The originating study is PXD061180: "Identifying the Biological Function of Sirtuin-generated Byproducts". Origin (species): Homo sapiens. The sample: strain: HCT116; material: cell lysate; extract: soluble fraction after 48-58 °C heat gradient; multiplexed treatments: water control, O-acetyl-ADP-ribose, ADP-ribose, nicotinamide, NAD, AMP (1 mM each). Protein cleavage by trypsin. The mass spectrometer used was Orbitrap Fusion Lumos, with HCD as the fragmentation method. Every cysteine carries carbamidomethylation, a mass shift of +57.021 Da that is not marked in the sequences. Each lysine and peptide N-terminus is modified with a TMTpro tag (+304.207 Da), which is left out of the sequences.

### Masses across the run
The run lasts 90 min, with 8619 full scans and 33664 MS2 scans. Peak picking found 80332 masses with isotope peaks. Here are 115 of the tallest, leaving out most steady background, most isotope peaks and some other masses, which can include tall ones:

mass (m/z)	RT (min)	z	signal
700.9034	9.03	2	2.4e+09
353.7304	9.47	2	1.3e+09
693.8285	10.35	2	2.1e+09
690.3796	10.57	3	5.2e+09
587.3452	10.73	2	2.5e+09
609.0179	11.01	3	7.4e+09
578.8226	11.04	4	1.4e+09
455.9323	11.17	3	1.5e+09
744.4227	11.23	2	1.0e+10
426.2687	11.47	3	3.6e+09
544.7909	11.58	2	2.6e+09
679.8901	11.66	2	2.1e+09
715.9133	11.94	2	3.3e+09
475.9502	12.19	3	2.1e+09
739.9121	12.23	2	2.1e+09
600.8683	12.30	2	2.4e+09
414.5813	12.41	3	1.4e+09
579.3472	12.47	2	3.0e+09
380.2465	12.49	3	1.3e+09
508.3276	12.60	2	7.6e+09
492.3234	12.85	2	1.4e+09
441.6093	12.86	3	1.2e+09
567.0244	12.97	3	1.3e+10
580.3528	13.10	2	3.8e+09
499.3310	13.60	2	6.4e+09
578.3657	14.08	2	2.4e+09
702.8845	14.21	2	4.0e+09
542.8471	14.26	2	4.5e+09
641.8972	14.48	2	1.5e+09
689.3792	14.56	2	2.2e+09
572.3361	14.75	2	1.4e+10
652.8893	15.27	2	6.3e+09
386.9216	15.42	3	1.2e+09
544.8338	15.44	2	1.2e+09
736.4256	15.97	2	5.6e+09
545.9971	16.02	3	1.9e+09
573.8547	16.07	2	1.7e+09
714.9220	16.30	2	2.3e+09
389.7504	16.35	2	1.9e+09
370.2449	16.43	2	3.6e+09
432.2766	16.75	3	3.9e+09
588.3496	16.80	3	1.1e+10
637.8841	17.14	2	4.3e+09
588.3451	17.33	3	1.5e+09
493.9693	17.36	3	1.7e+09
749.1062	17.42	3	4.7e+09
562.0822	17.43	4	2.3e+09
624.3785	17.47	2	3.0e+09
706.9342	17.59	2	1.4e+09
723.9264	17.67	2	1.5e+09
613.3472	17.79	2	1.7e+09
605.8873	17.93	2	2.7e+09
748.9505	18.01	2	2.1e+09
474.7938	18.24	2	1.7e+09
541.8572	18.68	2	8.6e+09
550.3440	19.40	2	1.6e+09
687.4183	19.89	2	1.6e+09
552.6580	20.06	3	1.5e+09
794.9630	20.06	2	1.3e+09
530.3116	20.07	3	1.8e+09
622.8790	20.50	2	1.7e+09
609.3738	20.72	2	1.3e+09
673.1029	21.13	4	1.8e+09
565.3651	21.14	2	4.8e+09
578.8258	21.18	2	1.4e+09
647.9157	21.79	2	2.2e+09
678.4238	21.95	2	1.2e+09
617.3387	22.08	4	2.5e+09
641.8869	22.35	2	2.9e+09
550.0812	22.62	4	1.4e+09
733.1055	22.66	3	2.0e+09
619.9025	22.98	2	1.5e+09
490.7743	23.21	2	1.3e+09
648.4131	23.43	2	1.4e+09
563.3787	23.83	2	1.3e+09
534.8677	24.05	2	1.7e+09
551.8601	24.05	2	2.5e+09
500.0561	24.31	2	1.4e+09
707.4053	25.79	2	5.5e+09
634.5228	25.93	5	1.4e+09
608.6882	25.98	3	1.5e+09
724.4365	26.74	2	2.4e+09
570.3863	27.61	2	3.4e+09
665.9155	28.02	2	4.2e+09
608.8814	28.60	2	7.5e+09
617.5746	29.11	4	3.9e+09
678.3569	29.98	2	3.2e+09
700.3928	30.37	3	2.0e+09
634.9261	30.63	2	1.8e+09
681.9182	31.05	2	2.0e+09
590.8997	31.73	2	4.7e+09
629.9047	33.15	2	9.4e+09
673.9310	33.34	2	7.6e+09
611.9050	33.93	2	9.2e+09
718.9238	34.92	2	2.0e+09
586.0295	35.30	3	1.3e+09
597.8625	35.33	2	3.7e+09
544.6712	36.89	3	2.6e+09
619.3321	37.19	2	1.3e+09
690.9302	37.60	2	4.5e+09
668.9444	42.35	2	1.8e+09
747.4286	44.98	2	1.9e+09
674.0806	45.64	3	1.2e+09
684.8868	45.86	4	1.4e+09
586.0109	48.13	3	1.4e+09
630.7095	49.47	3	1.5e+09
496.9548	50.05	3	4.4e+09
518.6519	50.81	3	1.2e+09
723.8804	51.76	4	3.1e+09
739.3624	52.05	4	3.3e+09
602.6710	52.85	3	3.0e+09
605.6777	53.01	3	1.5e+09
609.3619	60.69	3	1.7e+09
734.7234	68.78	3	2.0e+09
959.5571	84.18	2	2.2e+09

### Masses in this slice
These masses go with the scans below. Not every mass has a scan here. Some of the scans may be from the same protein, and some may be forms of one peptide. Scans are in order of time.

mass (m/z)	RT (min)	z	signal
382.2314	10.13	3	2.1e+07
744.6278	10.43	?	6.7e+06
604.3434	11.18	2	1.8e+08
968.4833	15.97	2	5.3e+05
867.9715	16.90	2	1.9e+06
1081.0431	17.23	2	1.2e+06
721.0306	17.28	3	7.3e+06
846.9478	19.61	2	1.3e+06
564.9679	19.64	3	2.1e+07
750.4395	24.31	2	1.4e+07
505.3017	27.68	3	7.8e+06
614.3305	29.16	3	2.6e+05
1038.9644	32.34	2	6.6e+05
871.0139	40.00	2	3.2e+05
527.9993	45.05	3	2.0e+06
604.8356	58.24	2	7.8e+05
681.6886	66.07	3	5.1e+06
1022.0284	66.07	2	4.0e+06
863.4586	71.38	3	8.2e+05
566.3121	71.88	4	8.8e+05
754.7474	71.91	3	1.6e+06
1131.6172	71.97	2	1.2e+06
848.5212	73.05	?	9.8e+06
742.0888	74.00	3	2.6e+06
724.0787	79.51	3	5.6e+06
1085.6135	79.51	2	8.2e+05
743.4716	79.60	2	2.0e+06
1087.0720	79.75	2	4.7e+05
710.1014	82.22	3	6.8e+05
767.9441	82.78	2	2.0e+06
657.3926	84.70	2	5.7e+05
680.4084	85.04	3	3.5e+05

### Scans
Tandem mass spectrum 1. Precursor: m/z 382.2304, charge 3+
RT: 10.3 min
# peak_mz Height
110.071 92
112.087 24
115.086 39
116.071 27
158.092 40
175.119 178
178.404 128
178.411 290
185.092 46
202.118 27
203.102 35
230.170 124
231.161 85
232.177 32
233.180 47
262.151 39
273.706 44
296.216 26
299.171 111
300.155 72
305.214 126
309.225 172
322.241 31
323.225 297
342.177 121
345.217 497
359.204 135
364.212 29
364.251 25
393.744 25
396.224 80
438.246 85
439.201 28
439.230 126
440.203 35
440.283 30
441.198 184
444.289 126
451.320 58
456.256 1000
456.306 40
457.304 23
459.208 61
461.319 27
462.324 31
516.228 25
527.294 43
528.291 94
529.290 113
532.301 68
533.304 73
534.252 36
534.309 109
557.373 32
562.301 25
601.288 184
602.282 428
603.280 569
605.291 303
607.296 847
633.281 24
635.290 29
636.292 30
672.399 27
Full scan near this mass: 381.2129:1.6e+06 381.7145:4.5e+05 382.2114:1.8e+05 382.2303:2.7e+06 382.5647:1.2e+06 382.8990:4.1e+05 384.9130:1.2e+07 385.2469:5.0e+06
Proposed sequence: RLDPPSR 0.98
Source protein: Cell division cycle and apoptosis regulator protein 1 (CCAR1, Q8IX12)
Identified fragments:
- y1, 175.12
- y2, 262.15
- y3, 359.20
- y4, 456.26
- b1, 461.32
- b1²⁺, 231.16
- b3²⁺, 345.22
- b4²⁺, 393.74
- y1-NH3, 158.09
- y3-NH3, 342.18
- y4-H2O, 438.25
- y4-NH3, 439.23
- b2-NH3, 557.37
- b3-NH3, 672.40
- imm(R-NH3), 112.09
- whole tag, 305.21

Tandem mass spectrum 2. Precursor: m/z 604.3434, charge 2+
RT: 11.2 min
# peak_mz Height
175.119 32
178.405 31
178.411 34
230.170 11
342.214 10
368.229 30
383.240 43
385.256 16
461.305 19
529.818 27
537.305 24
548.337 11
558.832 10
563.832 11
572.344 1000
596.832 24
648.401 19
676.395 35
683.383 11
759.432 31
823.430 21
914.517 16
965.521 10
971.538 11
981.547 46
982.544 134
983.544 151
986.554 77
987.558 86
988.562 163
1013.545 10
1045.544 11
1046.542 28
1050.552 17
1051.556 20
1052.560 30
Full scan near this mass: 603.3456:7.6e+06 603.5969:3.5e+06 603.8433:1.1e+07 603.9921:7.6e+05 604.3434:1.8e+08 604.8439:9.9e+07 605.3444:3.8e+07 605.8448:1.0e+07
Proposed sequence: GVSQM[+15.9949]PLR 0.90
Source protein: Bifunctional purine biosynthesis protein ATIC (ATIC, P31939)
Identified fragments:
- y1, 175.12
- y3, 385.26
- b2, 461.31
- b3, 548.34
- b4, 676.40
- b5, 823.43
- y3-NH3, 368.23
- y6-CH4SO, 683.38
- b5-CH4SO, 759.43
- a4, 648.40
- prec-CH4SO²⁺, 572.34

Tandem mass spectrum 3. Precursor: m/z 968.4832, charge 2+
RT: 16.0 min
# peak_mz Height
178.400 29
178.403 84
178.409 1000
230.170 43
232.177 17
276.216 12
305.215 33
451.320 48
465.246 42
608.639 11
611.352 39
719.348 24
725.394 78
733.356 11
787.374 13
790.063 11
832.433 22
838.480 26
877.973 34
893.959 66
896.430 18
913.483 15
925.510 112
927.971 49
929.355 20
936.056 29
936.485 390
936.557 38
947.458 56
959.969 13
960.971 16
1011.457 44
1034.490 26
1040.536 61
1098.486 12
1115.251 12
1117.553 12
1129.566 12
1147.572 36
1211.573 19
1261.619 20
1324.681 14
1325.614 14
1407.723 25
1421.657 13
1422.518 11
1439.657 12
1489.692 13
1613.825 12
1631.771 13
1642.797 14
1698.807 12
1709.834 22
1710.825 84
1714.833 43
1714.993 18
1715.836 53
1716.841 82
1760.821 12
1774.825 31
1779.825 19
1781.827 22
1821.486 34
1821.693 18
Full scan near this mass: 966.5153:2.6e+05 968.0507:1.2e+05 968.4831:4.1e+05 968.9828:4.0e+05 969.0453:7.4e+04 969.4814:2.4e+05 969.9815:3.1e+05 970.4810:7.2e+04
Proposed sequence: CM[+15.9949]GNIDSINCK 0.99
Source protein: Serpin B5 (SERPINB5, P36952)
Identified fragments:
- y1, 451.32
- y2, 611.35
- y3, 725.39
- y4, 838.48
- y5, 925.51
- y6, 1040.54
- y9, 1324.68
- b1, 465.25
- b5, 896.43
- b6, 1011.46
- b7, 1098.49
- b8, 1211.57
- b9, 1325.61
- y10-CH4SO, 1407.72
- b4-CH4SO, 719.35
- b5-CH4SO, 832.43
- b6-CH4SO, 947.46
- b7-CH4SO, 1034.49
- b8-CH4SO, 1147.57
- b9-CH4SO, 1261.62
- b10-CH4SO, 1421.66
- prec-CH4SO²⁺, 936.49
- prec-NH3²⁺, 959.97
- whole tag, 305.22

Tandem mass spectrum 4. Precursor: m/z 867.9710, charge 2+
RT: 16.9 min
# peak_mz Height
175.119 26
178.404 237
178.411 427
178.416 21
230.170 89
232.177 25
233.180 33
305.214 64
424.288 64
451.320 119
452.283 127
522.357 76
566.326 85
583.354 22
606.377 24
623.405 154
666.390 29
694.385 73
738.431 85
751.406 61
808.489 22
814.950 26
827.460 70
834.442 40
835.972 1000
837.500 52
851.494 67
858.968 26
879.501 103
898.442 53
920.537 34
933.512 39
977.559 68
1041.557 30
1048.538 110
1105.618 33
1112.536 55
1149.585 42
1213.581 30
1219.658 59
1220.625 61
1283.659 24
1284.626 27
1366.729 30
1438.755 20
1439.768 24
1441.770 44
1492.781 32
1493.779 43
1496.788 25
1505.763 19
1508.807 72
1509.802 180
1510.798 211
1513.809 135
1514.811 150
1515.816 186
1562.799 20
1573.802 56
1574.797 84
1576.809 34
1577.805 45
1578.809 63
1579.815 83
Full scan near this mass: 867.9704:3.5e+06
Proposed sequence: FNQGM[+15.9949]VDTAK 0.99
Source protein: Protein disulfide isomerase CRELD2 (CRELD2, Q6UXH1)
Identified fragments:
- y1, 451.32
- y2, 522.36
- y3, 623.41
- y4, 738.43
- y5, 837.50
- y7, 1041.56
- y9, 1283.66
- b1, 452.28
- b2, 566.33
- b3, 694.39
- b4, 751.41
- b5, 898.44
- b7, 1112.54
- b8, 1213.58
- b9, 1284.63
- y3-NH3, 606.38
- y6-CH4SO, 920.54
- y7-CH4SO, 977.56
- y8-CH4SO, 1105.62
- y9-CH4SO, 1219.66
- b5-CH4SO, 834.44
- b6-CH4SO, 933.51
- b7-CH4SO, 1048.54
- b8-CH4SO, 1149.59
- b9-CH4SO, 1220.63
- a1, 424.29
- a3, 666.39
- prec-CH4SO²⁺, 835.97
- prec-H2O²⁺, 858.97
- whole tag, 305.21

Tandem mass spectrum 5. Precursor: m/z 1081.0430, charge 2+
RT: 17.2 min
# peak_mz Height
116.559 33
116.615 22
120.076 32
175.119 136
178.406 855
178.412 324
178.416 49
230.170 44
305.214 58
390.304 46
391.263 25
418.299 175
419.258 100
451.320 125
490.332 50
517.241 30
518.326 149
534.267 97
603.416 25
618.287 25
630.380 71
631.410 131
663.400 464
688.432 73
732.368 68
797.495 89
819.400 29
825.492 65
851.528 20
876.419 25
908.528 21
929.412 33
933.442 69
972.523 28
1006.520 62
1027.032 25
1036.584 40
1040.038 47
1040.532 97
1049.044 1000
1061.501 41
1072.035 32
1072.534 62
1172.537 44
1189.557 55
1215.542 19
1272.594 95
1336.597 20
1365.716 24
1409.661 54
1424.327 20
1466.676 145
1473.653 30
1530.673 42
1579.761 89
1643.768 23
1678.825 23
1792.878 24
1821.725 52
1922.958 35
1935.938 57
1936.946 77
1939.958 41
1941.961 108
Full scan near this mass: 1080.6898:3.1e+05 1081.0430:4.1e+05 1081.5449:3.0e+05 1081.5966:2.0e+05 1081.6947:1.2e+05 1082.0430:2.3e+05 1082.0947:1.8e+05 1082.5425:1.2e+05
Proposed sequence: NVLGHM[+15.9949]QQGGSPTPFDR 0.99
Source protein: ATP-dependent 6-phosphofructokinase, muscle type (PFKM, P08237)
Identified fragments:
- y1, 175.12
- y4, 534.27
- y6, 732.37
- y7, 819.40
- y8, 876.42
- y9, 933.44
- y10, 1061.50
- y11, 1189.56
- y12, 1336.60
- y13, 1473.65
- y14, 1530.67
- y15, 1643.77
- b1, 419.26
- b2, 518.33
- b3, 631.41
- b4, 688.43
- b5, 825.49
- b6, 972.52
- y4-NH3, 517.24
- y5-NH3, 618.29
- y11-NH3, 1172.54
- y12-CH4SO, 1272.59
- y13-CH4SO, 1409.66
- y14-CH4SO, 1466.68
- y15-CH4SO, 1579.76
- y16-CH4SO, 1678.83
- b6-CH4SO, 908.53
- b7-CH4SO, 1036.58
- b11-CH4SO, 1365.72
- b16-CH4SO, 1922.96
- a1, 391.26
- a2, 490.33
- a3, 603.42
- a5, 797.50
- prec-CH4SO²⁺, 1049.04
- prec-H2O²⁺, 1072.04
- prec-NH3²⁺, 1072.53
- whole tag, 305.21

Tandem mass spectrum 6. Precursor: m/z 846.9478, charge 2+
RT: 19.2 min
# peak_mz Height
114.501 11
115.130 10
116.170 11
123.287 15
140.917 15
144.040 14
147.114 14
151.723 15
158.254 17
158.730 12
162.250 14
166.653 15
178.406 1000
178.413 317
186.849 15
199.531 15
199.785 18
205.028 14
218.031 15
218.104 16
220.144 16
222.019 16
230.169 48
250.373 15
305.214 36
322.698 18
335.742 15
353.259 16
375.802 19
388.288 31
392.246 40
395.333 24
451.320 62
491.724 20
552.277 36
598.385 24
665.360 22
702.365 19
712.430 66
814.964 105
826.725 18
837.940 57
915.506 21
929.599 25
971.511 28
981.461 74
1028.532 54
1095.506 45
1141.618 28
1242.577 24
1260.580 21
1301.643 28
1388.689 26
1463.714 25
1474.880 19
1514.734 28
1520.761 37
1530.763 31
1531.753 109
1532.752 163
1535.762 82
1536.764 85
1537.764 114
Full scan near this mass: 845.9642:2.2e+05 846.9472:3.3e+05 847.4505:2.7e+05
Proposed sequence: SCLGGSDNFK 0.99
Source protein: Prostaglandin E synthase 3 (PTGES3, Q15185)
Identified fragments:
- y1, 451.32
- y2, 598.39
- y3, 712.43
- y6, 971.51
- y7, 1028.53
- y8, 1141.62
- y9, 1301.64
- b1, 392.25
- b2, 552.28
- b3, 665.36
- b7, 981.46
- b8, 1095.51
- b9, 1242.58
- prec-H2O²⁺, 837.94
- whole tag, 305.21

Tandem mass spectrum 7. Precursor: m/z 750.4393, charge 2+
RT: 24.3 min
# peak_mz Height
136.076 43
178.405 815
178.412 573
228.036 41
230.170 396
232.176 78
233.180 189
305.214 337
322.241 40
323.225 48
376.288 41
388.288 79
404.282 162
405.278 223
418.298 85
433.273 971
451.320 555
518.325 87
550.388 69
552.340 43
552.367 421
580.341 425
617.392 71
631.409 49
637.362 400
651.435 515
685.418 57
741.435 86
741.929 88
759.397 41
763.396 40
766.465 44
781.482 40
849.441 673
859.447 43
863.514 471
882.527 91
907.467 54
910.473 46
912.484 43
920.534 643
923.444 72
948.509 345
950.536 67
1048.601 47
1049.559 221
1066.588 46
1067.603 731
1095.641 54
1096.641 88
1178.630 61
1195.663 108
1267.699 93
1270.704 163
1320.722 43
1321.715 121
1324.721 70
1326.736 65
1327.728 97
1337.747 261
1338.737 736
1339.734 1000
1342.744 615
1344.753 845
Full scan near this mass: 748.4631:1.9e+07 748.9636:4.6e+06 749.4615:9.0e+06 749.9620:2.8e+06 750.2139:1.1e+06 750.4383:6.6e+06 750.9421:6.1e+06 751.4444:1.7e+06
Proposed sequence: QFGPDVTK 0.99
Source protein: Serine/threonine-protein phosphatase 5 (PPP5C, P53041)
Identified fragments:
- y1, 451.32
- y2, 552.37
- y3, 651.44
- y4, 766.47
- y5, 863.51
- y6, 920.53
- y7, 1067.60
- b1, 433.27
- b2, 580.34
- b3, 637.36
- b5, 849.44
- b6, 948.51
- b7, 1049.56
- a1, 405.28
- prec-H2O²⁺, 741.44
- prec-NH3²⁺, 741.93
- whole tag, 305.21

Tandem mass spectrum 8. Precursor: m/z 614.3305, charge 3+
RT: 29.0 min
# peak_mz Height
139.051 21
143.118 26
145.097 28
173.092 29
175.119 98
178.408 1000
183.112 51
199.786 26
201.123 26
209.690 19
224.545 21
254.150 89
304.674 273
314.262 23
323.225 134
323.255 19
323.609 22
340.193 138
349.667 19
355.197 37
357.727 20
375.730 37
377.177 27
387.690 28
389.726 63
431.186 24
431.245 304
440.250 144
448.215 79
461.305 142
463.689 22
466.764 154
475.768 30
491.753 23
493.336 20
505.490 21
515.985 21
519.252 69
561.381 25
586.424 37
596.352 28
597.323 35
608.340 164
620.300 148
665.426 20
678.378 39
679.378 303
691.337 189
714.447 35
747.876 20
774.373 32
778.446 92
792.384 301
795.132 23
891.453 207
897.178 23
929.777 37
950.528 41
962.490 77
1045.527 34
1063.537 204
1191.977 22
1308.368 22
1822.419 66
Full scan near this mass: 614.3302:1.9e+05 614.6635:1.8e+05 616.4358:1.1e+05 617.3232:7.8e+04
Proposed sequence: GVM[+15.9949]AVTAVTATAASDR 0.99
Source protein: Hepatoma-derived growth factor-related protein 2 (HDGFL2, Q7Z4V5)
Identified fragments:
- y1, 175.12
- y3, 377.18
- y4, 448.22
- y5, 519.25
- y6, 620.30
- y7, 691.34
- y8, 792.38
- y9, 891.45
- y10, 962.49
- y11, 1063.54
- b2, 461.31
- b3, 608.34
- b4, 679.38
- b5, 778.45
- b7, 950.53
- y4-NH3, 431.19
- y8-H2O, 774.37
- y8-H2O²⁺, 387.69
- y11-H2O, 1045.53
- b5-CH4SO, 714.45
- int(TA-CO), 145.10
- int(TA), 173.09
- int(VT-H2O), 183.11
- int(VT), 201.12

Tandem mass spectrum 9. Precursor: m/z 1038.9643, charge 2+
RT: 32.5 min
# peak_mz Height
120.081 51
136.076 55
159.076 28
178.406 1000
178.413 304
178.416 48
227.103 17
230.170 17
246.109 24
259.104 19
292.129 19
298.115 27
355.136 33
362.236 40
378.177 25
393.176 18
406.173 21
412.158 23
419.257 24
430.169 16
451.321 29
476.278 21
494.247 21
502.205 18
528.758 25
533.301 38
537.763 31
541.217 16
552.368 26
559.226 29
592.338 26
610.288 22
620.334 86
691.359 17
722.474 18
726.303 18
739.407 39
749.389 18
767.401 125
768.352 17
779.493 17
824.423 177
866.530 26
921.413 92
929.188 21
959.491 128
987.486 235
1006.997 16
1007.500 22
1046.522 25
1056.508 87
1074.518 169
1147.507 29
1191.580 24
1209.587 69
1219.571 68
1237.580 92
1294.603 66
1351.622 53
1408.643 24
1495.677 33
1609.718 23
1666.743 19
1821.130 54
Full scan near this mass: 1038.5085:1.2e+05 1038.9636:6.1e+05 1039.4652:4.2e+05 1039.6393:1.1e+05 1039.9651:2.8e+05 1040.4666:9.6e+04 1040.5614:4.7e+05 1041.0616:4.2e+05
Proposed sequence: GGGGSFGYSYGGGSGGGFSAS 0.99
Source protein: Keratin, type I cytoskeletal 9 (KRT9, P35527) (or a close relative), a common contaminant
Identified fragments:
- y9, 726.30
- b1, 362.24
- b2, 419.26
- b3, 476.28
- b4, 533.30
- b5, 620.33
- b6, 767.40
- b7, 824.42
- b8, 987.49
- b9, 1074.52
- b10, 1237.58
- b11, 1294.60
- b12, 1351.62
- b13, 1408.64
- b14, 1495.68
- b16, 1609.72
- b17, 1666.74
- y2-H2O, 159.08
- y3-H2O, 246.11
- y4-H2O, 393.18
- b6-H2O, 749.39
- b9-H2O, 1056.51
- b10-H2O, 1219.57
- a5, 592.34
- a6, 739.41
- a8, 959.49
- a9, 1046.52
- a10, 1209.59
- int(GGGS), 259.10
- int(GSF), 292.13
- imm(F), 120.08
- imm(Y), 136.08

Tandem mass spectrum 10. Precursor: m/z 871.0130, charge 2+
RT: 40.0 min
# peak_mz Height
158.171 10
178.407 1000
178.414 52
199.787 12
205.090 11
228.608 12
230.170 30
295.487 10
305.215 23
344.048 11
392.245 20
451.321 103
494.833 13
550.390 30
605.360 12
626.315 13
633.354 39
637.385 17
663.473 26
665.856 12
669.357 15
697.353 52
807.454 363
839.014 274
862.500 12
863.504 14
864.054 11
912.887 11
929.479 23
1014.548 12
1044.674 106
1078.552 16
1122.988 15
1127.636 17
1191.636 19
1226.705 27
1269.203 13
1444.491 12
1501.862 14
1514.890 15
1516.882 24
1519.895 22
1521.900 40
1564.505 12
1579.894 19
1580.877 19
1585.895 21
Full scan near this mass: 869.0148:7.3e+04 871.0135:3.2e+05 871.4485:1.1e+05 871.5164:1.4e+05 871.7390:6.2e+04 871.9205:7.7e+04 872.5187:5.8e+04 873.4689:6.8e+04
Proposed sequence: SM[+15.9949]SAPGNLLVK 0.90
Source protein: Calcium/calmodulin-dependent protein kinase kinase 1 (CAMKK1, Q8N5S9)
Identified fragments:
- y1, 451.32
- y2, 550.39
- y3, 663.47
- y7, 1044.67
- b1, 392.25
- b3, 626.32
- b4, 697.35
- b8, 1078.55
- b9, 1191.64
- b4-CH4SO, 633.35
- b8-CH4SO, 1014.55
- b9-CH4SO, 1127.64
- b10-CH4SO, 1226.71
- a4, 669.36
- prec-CH4SO²⁺, 839.01
- prec-NH3²⁺, 862.50
- whole tag, 305.22

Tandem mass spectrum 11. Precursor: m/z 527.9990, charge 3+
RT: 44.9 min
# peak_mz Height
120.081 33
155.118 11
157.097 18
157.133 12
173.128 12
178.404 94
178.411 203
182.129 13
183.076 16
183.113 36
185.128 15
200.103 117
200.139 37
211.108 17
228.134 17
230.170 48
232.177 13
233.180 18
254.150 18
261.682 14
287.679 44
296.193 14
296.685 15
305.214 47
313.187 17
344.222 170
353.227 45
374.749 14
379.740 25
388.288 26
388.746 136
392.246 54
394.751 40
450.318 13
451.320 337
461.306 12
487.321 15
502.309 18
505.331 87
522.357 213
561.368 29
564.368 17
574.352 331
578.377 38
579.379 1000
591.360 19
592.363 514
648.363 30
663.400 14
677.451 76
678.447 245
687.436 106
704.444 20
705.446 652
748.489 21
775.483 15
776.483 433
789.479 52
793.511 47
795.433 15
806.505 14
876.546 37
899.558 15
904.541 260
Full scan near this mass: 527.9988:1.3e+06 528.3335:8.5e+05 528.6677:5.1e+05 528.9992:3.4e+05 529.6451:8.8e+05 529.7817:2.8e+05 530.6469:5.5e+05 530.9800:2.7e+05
Proposed sequence: SLSLAQVGAK 0.99
Source protein: Serpin B5 (SERPINB5, P36952)
Identified fragments:
- y1, 451.32
- y2, 522.36
- y2²⁺, 261.68
- y3, 579.38
- y4, 678.45
- y5, 806.51
- b1, 392.25
- b2, 505.33
- b3, 592.36
- b4, 705.45
- b5, 776.48
- b6, 904.54
- y3-H2O, 561.37
- y5-NH3, 789.48
- b2-H2O, 487.32
- b3-H2O, 574.35
- b4-H2O, 687.44
- a3, 564.37
- a4, 677.45
- a5, 748.49
- a6, 876.55
- int(VG), 157.10
- int(LA-CO), 157.13
- int(LA), 185.13
- int(AQ), 200.10
- int(QV-CO), 200.14
- int(QV), 228.13
- int(LAQ), 313.19
- whole tag, 305.21

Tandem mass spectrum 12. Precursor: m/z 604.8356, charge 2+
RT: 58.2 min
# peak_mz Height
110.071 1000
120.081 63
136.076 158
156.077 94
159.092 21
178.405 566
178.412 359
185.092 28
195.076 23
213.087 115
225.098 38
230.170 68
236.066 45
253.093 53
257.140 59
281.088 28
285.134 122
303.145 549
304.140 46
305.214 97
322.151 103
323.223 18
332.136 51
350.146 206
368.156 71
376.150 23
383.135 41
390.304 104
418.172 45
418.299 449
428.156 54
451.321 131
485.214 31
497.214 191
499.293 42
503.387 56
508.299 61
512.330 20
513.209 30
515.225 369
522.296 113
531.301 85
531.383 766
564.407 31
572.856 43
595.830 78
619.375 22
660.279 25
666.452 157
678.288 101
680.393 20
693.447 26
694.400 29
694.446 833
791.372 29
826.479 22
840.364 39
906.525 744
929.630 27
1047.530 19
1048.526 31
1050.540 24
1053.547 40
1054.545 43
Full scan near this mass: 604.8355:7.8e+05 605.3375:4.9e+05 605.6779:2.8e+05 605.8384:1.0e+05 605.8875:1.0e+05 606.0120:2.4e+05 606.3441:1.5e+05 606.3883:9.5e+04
Proposed sequence: LLYPDHF 0.99
Source protein: Serine/threonine-protein phosphatase 5 (PPP5C, P53041)
Identified fragments:
- y2, 303.15
- y3, 418.17
- y4, 515.23
- y5, 678.29
- y6, 791.37
- b1, 418.30
- b2, 531.38
- b3, 694.45
- b5, 906.53
- b6²⁺, 522.30
- y2-H2O, 285.13
- y4-H2O, 497.21
- y5-H2O, 660.28
- a1, 390.30
- a2, 503.39
- a3, 666.45
- prec-H2O²⁺, 595.83
- int(PD-CO), 185.09
- int(PD), 213.09
- int(DH-CO), 225.10
- int(DH), 253.09
- int(PDH), 350.15
- int(YPD), 376.15
- int(YPDH), 513.21
- imm(H), 110.07
- imm(F), 120.08
- imm(Y), 136.08
- whole tag, 305.21

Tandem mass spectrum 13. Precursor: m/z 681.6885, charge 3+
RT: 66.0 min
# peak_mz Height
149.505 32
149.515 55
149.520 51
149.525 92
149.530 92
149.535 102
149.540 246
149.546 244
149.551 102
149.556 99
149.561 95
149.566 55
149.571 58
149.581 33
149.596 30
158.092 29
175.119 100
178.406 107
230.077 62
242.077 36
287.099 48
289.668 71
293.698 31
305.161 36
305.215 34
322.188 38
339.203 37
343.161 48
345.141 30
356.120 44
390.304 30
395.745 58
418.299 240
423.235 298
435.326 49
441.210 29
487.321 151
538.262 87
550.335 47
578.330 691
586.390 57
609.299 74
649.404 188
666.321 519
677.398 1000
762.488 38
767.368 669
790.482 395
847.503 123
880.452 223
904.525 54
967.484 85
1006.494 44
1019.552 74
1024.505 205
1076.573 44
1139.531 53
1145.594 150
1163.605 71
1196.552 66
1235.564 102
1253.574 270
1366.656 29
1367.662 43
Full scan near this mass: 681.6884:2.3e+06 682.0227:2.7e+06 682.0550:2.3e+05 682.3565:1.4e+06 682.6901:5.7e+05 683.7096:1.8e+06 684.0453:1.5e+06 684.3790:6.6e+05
Proposed sequence: LCVIGGDGSLTGADTFR 0.99
Source protein: ATP-dependent 6-phosphofructokinase, muscle type (PFKM, P08237)
Identified fragments:
- y1, 175.12
- y2, 322.19
- y3, 423.24
- y4, 538.26
- y5, 609.30
- y6, 666.32
- y7, 767.37
- y8, 880.45
- y9, 967.48
- y10, 1024.51
- y11, 1139.53
- y12, 1196.55
- y13, 1253.57
- y14, 1366.66
- b1, 418.30
- b2, 578.33
- b3, 677.40
- b4, 790.48
- b5, 847.50
- b6, 904.53
- b7, 1019.55
- b8, 1076.57
- b9, 1163.61
- y1-NH3, 158.09
- y2-NH3, 305.16
- y10-H2O, 1006.49
- y13-H2O, 1235.56
- b9-H2O, 1145.59
- a1, 390.30
- a2, 550.34
- a3, 649.40
- a4, 762.49
- int(GGD), 230.08
- int(GGDG), 287.10
- int(IGGD), 343.16
- int(TGAD), 345.14
- whole tag, 305.22
- y14 isotope, 1367.66

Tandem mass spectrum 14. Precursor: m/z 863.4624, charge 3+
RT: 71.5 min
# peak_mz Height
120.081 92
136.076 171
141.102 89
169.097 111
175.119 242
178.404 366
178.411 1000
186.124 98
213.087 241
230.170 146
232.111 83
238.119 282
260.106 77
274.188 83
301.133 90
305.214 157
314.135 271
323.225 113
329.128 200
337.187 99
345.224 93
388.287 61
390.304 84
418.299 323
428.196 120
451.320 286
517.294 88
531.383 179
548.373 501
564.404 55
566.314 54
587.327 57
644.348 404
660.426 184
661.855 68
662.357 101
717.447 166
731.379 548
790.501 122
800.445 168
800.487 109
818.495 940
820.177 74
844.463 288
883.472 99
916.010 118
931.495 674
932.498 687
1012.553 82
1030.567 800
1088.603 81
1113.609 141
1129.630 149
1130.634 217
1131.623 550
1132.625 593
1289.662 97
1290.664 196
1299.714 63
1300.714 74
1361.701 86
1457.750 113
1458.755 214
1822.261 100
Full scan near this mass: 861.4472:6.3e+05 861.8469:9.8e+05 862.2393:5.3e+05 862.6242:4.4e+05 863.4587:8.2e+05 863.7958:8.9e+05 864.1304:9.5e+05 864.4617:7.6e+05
Proposed sequence: LLEGTPDTPACVVSLSGNQAVR 0.99
Source protein: ATP-dependent 6-phosphofructokinase, muscle type (PFKM, P08237)
Identified fragments:
- y1, 175.12
- y2, 274.19
- y3, 345.22
- y5, 587.33
- y6, 644.35
- y7, 731.38
- y8, 844.46
- y9, 931.50
- y11, 1129.63
- y12, 1289.66
- y14, 1457.75
- b1, 418.30
- b2, 531.38
- b3, 660.43
- b4, 717.45
- b5, 818.50
- b7, 1030.57
- b8, 1131.62
- b10, 1299.71
- b5-H2O, 800.49
- b8-H2O, 1113.61
- a1, 390.30
- a5, 790.50
- int(PA-CO), 141.10
- int(PA), 169.10
- int(PD), 213.09
- int(CV-CO), 232.11
- int(CV), 260.11
- int(TPD), 314.14
- int(PAC), 329.13
- int(PACV), 428.20
- whole tag, 305.21
- y9 isotope, 932.50
- b8 isotope, 1132.63
- b10 isotope, 1300.71

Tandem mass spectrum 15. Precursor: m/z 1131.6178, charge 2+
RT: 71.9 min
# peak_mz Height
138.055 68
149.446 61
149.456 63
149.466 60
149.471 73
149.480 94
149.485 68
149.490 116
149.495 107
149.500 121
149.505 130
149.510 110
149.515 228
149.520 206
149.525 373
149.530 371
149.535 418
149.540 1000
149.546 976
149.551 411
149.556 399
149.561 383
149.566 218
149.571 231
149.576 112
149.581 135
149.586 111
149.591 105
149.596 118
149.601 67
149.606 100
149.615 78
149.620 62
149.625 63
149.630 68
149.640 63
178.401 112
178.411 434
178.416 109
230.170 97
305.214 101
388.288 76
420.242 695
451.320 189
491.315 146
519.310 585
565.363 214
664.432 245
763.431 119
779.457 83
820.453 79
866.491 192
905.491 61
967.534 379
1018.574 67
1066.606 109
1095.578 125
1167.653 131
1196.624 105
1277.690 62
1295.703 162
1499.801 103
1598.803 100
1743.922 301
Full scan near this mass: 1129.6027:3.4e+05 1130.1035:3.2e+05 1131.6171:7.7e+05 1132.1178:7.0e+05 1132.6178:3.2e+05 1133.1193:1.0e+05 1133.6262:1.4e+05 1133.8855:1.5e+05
Proposed sequence: DVPFGFQTVTSDVNK 0.99
Source protein: Serpin B5 (SERPINB5, P36952)
Identified fragments:
- y1, 451.32
- y2, 565.36
- y3, 664.43
- y4, 779.46
- y5, 866.49
- y7, 1066.61
- y8, 1167.65
- y11, 1499.80
- y13, 1743.92
- b1, 420.24
- b2, 519.31
- b4, 763.43
- b5, 820.45
- b7, 1095.58
- b8, 1196.62
- b9, 1295.70
- b12, 1598.80
- b9-H2O, 1277.69
- a2, 491.32
- whole tag, 305.21

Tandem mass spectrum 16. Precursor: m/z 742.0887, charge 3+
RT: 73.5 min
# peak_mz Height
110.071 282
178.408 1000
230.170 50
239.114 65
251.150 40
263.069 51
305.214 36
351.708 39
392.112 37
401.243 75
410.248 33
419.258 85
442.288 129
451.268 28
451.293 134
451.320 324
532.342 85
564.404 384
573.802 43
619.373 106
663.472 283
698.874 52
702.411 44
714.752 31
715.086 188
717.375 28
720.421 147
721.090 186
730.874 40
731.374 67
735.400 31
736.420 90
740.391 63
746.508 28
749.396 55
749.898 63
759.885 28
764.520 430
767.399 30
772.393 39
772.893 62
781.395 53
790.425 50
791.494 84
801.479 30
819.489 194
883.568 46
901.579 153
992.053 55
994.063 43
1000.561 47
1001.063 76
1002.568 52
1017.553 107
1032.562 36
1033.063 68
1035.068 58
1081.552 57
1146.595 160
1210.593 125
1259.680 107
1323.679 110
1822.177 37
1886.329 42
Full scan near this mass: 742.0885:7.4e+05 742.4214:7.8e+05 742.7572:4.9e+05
Proposed sequence: NLSTVM[+15.9949]DEIHTVLK 0.99
Source protein: Cell division cycle and apoptosis regulator protein 1 (CCAR1, Q8IX12)
Identified fragments:
- y1, 451.32
- y2, 564.40
- y3, 663.47
- y4, 764.52
- y5, 901.58
- y5²⁺, 451.29
- b1, 419.26
- b2, 532.34
- b3, 619.37
- b4, 720.42
- b5, 819.49
- b7, 1081.55
- b8, 1210.59
- b9, 1323.68
- b10²⁺, 730.87
- b11²⁺, 781.40
- y4-H2O, 746.51
- y5-H2O, 883.57
- y5-H2O²⁺, 442.29
- b4-H2O, 702.41
- b5-H2O, 801.48
- b7-CH4SO, 1017.55
- b8-CH4SO, 1146.60
- b9-CH4SO, 1259.68
- b11-H2O²⁺, 772.39
- a5, 791.49
- prec-NH3³⁺, 736.42
- int(HT), 239.11
- int(IH), 251.15
- int(M[+15.9949]D), 263.07
- int(M[+15.9949]DE), 392.11
- int(IHTV), 451.27
- imm(H), 110.07
- whole tag, 305.21
- b10²⁺ isotope, 731.37
- b11-H2O²⁺ isotope, 772.89

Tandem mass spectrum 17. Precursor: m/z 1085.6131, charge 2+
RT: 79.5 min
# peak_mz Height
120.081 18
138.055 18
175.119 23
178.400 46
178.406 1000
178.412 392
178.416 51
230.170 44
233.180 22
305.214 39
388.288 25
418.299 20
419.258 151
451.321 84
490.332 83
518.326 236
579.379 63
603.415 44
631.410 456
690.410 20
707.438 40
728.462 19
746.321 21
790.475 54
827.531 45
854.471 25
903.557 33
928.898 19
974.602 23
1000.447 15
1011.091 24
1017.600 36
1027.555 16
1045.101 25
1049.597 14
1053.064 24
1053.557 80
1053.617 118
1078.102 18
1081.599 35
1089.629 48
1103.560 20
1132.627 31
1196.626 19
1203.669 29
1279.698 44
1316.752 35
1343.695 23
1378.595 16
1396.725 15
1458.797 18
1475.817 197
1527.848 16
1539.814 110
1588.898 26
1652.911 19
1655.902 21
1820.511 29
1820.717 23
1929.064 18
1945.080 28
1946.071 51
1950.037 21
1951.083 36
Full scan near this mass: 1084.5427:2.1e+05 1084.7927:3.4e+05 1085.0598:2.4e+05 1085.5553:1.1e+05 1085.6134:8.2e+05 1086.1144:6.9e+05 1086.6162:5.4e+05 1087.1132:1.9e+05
Proposed sequence: NVLPVFDNLM[+15.9949]QQK 0.99
Source protein: Cathepsin D (CTSD, P07339)
Identified fragments:
- y1, 451.32
- y2, 579.38
- y3, 707.44
- y4, 854.47
- y6, 1081.60
- y7, 1196.63
- y8, 1343.70
- y10, 1539.81
- y11, 1652.91
- b1, 419.26
- b2, 518.33
- b3, 631.41
- b4, 728.46
- b5, 827.53
- b6, 974.60
- b7, 1089.63
- b8, 1203.67
- b9, 1316.75
- y3-NH3, 690.41
- y4-CH4SO, 790.48
- y5-CH4SO, 903.56
- y6-CH4SO, 1017.60
- y7-CH4SO, 1132.63
- y8-CH4SO, 1279.70
- y10-CH4SO, 1475.82
- y11-CH4SO, 1588.90
- b11-CH4SO, 1527.85
- b12-CH4SO, 1655.90
- a2, 490.33
- a3, 603.42
- prec-CH4SO²⁺, 1053.62
- imm(F), 120.08
- whole tag, 305.21

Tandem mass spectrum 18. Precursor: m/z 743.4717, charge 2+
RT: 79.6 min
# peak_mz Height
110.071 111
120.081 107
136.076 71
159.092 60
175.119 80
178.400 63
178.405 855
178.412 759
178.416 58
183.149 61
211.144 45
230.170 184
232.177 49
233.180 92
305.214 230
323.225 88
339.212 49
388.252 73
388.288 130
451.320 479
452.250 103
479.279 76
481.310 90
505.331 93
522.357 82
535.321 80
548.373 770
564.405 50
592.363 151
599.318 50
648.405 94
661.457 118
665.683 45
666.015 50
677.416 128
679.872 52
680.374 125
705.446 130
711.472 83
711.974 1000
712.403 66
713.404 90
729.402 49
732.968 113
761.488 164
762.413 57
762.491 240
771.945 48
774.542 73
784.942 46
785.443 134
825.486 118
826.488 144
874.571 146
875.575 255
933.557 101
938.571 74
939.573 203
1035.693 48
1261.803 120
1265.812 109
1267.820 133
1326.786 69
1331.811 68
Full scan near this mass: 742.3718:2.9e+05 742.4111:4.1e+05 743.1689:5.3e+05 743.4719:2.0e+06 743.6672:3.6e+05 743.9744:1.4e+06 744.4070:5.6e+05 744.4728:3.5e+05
Proposed sequence: M[+15.9949]FILLPK 0.99
Source protein: Serpin B5 (SERPINB5, P36952)
Identified fragments:
- y1, 451.32
- y2, 548.37
- y3, 661.46
- y4, 774.54
- b1, 452.25
- b2, 599.32
- b3, 712.40
- b4, 825.49
- b5, 938.57
- b2-CH4SO, 535.32
- b3-CH4SO, 648.41
- b4-CH4SO, 761.49
- b5-CH4SO, 874.57
- prec-CH4SO²⁺, 711.47
- imm(F), 120.08
- whole tag, 305.21

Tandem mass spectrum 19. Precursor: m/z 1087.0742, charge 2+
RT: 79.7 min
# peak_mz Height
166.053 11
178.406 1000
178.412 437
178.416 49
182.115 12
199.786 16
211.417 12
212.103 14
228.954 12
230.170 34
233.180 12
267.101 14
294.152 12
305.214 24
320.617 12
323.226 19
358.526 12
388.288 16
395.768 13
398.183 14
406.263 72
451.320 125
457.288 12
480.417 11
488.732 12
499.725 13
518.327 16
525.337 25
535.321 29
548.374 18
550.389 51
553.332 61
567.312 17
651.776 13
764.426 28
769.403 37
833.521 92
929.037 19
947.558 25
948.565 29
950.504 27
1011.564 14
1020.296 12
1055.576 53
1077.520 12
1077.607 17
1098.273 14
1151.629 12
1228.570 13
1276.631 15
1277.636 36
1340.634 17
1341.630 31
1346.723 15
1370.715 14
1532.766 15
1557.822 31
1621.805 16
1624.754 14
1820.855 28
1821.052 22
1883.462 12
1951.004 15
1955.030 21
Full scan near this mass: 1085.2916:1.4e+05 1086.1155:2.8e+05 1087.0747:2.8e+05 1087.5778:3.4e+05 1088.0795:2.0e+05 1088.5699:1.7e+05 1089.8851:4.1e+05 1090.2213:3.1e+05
Proposed sequence: TFPNWM[+15.9949]ENPWVK 0.99
Source protein: Ephrin type-B receptor 2 (EPHB2, P29323)
Identified fragments:
- y1, 451.32
- y2, 550.39
- y4, 833.52
- y5, 947.56
- b1, 406.26
- b2, 553.33
- b4, 764.43
- b5, 950.50
- b8, 1340.63
- b2-H2O, 535.32
- b8-CH4SO, 1276.63
- a2, 525.34
- whole tag, 305.21
- y5 isotope, 948.57

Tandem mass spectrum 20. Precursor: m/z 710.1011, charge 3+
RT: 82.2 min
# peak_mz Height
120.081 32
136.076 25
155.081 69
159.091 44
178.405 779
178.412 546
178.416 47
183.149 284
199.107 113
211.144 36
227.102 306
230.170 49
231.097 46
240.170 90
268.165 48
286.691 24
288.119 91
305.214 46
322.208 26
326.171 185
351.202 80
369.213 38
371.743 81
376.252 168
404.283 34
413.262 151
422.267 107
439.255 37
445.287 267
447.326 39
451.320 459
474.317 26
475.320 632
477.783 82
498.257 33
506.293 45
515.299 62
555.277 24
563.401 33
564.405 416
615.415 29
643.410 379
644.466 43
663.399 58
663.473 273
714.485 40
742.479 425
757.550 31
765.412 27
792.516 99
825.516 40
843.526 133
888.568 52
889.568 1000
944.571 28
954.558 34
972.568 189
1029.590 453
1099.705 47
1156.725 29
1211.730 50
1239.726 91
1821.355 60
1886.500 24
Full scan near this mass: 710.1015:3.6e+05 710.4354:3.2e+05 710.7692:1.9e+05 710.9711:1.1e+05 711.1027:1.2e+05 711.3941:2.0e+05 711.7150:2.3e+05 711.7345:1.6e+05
Proposed sequence: AVPAVTEGPIPEVLK 0.99
Source protein: Cathepsin D (CTSD, P07339)
Identified fragments:
- y1, 451.32
- y2, 564.41
- y3, 663.47
- y4, 792.52
- y5, 889.57
- y5²⁺, 445.29
- y7, 1099.71
- y8, 1156.73
- b1, 376.25
- b2, 475.32
- b4, 643.41
- b5, 742.48
- b6, 843.53
- b7, 972.57
- b8, 1029.59
- b10, 1239.73
- b6-H2O, 825.52
- b7-H2O, 954.56
- a2, 447.33
- a4, 615.42
- a5, 714.49
- a7, 944.57
- a10, 1211.73
- int(GP), 155.08
- int(PI-CO), 183.15
- int(PE-CO), 199.11
- int(PI), 211.14
- int(PE), 227.10
- int(TE), 231.10
- int(VPA), 268.17
- int(TEG), 288.12
- int(PEV), 326.17
- int(PAVT), 369.21
- int(IPEV), 439.26
- int(PAVTE), 498.26
- int(PAVTEG), 555.28
- whole tag, 305.21

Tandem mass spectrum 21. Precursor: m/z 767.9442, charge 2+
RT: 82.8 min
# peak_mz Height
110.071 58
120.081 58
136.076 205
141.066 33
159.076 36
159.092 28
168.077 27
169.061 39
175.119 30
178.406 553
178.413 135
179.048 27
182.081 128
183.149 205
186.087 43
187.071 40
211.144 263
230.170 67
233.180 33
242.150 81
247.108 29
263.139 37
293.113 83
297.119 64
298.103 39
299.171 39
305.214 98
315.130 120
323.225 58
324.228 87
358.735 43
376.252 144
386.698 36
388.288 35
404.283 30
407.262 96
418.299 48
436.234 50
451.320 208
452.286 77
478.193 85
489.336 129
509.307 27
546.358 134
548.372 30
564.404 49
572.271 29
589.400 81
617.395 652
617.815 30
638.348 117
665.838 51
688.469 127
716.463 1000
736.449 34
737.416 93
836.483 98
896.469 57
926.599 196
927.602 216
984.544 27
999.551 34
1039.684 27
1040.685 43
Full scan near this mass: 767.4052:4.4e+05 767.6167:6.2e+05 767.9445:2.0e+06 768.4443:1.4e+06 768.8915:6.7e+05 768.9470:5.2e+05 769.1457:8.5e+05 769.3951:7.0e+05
Proposed sequence: AIGAVPLIQGEY 0.99
Source protein: Cathepsin D (CTSD, P07339)
Identified fragments:
- y1, 182.08
- b1, 376.25
- b2, 489.34
- b3, 546.36
- b4, 617.40
- b5, 716.46
- b7, 926.60
- b8, 1039.68
- y2-H2O, 293.11
- y4-H2O, 478.19
- a4, 589.40
- a5, 688.47
- int(GE-CO), 159.08
- int(GE-H2O), 169.06
- int(PL-CO), 183.15
- int(QG), 186.09
- int(GE), 187.07
- int(PL), 211.14
- int(IQ), 242.15
- int(QGE-H2O), 297.12
- int(IQG), 299.17
- int(QGE), 315.13
- int(PLI), 324.23
- int(PLIQ), 452.29
- int(PLIQG), 509.31
- int(PLIQGE), 638.35
- imm(Y), 136.08
- whole tag, 305.21
- b7 isotope, 927.60

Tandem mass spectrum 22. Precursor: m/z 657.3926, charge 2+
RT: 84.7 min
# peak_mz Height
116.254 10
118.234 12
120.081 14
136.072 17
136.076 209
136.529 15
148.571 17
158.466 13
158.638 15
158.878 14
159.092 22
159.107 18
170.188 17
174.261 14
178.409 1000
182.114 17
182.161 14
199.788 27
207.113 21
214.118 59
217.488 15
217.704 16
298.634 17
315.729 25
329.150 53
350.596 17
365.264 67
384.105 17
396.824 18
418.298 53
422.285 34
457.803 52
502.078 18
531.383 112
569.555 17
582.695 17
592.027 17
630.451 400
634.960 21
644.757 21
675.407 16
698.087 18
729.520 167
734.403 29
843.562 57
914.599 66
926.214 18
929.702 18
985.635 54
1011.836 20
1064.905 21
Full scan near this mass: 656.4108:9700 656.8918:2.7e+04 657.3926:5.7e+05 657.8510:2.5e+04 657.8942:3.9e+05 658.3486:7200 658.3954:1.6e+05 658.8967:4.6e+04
Proposed sequence: ILVVNAAYF 0.99
Source protein: Serpin B5 (SERPINB5, P36952)
Identified fragments:
- y2, 329.15
- b1, 418.30
- b2, 531.38
- b3, 630.45
- b4, 729.52
- b5, 843.56
- b6, 914.60
- b7, 985.64
- imm(F), 120.08
- imm(Y), 136.08

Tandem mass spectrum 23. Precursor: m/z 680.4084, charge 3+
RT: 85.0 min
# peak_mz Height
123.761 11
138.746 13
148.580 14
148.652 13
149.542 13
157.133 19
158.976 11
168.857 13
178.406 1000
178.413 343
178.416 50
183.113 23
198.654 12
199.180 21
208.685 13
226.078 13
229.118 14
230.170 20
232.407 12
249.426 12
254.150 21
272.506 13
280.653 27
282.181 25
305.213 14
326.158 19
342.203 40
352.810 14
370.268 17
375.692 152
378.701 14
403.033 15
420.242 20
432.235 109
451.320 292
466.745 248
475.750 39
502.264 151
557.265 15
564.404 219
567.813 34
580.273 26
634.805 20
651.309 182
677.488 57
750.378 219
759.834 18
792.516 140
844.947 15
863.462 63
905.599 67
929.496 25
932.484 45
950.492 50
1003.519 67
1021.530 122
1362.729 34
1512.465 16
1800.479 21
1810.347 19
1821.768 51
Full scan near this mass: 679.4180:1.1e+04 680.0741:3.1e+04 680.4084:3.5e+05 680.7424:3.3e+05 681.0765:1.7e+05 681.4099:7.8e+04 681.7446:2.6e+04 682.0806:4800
Proposed sequence: DCAVLSAIIDLIK 0.99
Source protein: ATP-dependent DNA/RNA helicase DHX36 (DHX36, Q9H2U1)
Identified fragments:
- y1, 451.32
- y2, 564.40
- y3, 677.49
- y4, 792.52
- y5, 905.60
- b1, 420.24
- b2, 580.27
- b3, 651.31
- b4, 750.38
- b5, 863.46
- b6, 950.49
- b7, 1021.53
- b10, 1362.73
- b6-H2O, 932.48
- b7-H2O, 1003.52
- int(IID), 342.20
- whole tag, 305.21

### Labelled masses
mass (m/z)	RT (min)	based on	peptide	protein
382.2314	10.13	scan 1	RLDPPSR	CCAR1
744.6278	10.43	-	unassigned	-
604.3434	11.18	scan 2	GVSQM[+15.9949]PLR	ATIC
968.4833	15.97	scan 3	CM[+15.9949]GNIDSINCK	SERPINB5
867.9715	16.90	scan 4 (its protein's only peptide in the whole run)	FNQGM[+15.9949]VDTAK	CRELD2 (rests on one peptide)
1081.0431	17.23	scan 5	NVLGHM[+15.9949]QQGGSPTPFDR	PFKM
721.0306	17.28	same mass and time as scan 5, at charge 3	NVLGHM[+15.9949]QQGGSPTPFDR	PFKM
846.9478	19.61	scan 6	SCLGGSDNFK	PTGES3
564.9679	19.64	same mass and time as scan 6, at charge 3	SCLGGSDNFK	PTGES3
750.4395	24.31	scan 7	QFGPDVTK	PPP5C
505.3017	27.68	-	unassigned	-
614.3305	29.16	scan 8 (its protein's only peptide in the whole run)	GVM[+15.9949]AVTAVTATAASDR	HDGFL2 (rests on one peptide)
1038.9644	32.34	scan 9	GGGGSFGYSYGGGSGGGFSAS	KRT9 (or a close relative), a contaminant
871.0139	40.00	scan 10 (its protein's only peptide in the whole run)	SM[+15.9949]SAPGNLLVK	CAMKK1 (rests on one peptide)
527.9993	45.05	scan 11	SLSLAQVGAK	SERPINB5
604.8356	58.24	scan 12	LLYPDHF	PPP5C
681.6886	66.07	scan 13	LCVIGGDGSLTGADTFR	PFKM
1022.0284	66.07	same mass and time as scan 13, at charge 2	LCVIGGDGSLTGADTFR	PFKM
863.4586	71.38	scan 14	LLEGTPDTPACVVSLSGNQAVR	PFKM
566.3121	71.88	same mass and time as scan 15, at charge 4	DVPFGFQTVTSDVNK	SERPINB5
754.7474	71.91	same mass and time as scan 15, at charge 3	DVPFGFQTVTSDVNK	SERPINB5
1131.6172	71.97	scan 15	DVPFGFQTVTSDVNK	SERPINB5
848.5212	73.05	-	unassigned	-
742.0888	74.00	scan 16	NLSTVM[+15.9949]DEIHTVLK	CCAR1
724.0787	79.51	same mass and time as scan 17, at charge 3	NVLPVFDNLM[+15.9949]QQK	CTSD
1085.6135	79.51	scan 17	NVLPVFDNLM[+15.9949]QQK	CTSD
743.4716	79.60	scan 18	M[+15.9949]FILLPK	SERPINB5
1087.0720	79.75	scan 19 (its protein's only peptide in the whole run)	TFPNWM[+15.9949]ENPWVK	EPHB2 (rests on one peptide)
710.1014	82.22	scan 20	AVPAVTEGPIPEVLK	CTSD
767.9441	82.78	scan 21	AIGAVPLIQGEY	CTSD
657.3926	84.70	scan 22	ILVVNAAYF	SERPINB5
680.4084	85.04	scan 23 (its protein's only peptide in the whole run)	DCAVLSAIIDLIK	DHX36 (rests on one peptide)

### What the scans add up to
- Scans 1 and 16: 2 peptides of Cell division cycle and apoptosis regulator protein 1 (CCAR1, Q8IX12). These scans cover residues 294-300 and 1117-1130 of its 1150 residues.
- Scans 3, 11, 15, 18 and 22: 5 peptides of Serpin B5 (SERPINB5, P36952). These scans cover residues 38-47, 65-79, 159-167, 205-215 and 228-234 of its 375 residues.
- Scans 5, 13 and 14: 3 peptides of ATP-dependent 6-phosphofructokinase, muscle type (PFKM, P08237). These scans cover residues 113-129, 324-345 and 657-673 of its 780 residues.
- Scans 7 and 12: 2 peptides of Serine/threonine-protein phosphatase 5 (PPP5C, P53041). These scans cover residues 291-297 and 405-412 of its 499 residues.
- Scans 17, 20 and 21: 3 peptides of Cathepsin D (CTSD, P07339). These scans cover residues 58-72, 210-222 and 314-325 of its 412 residues.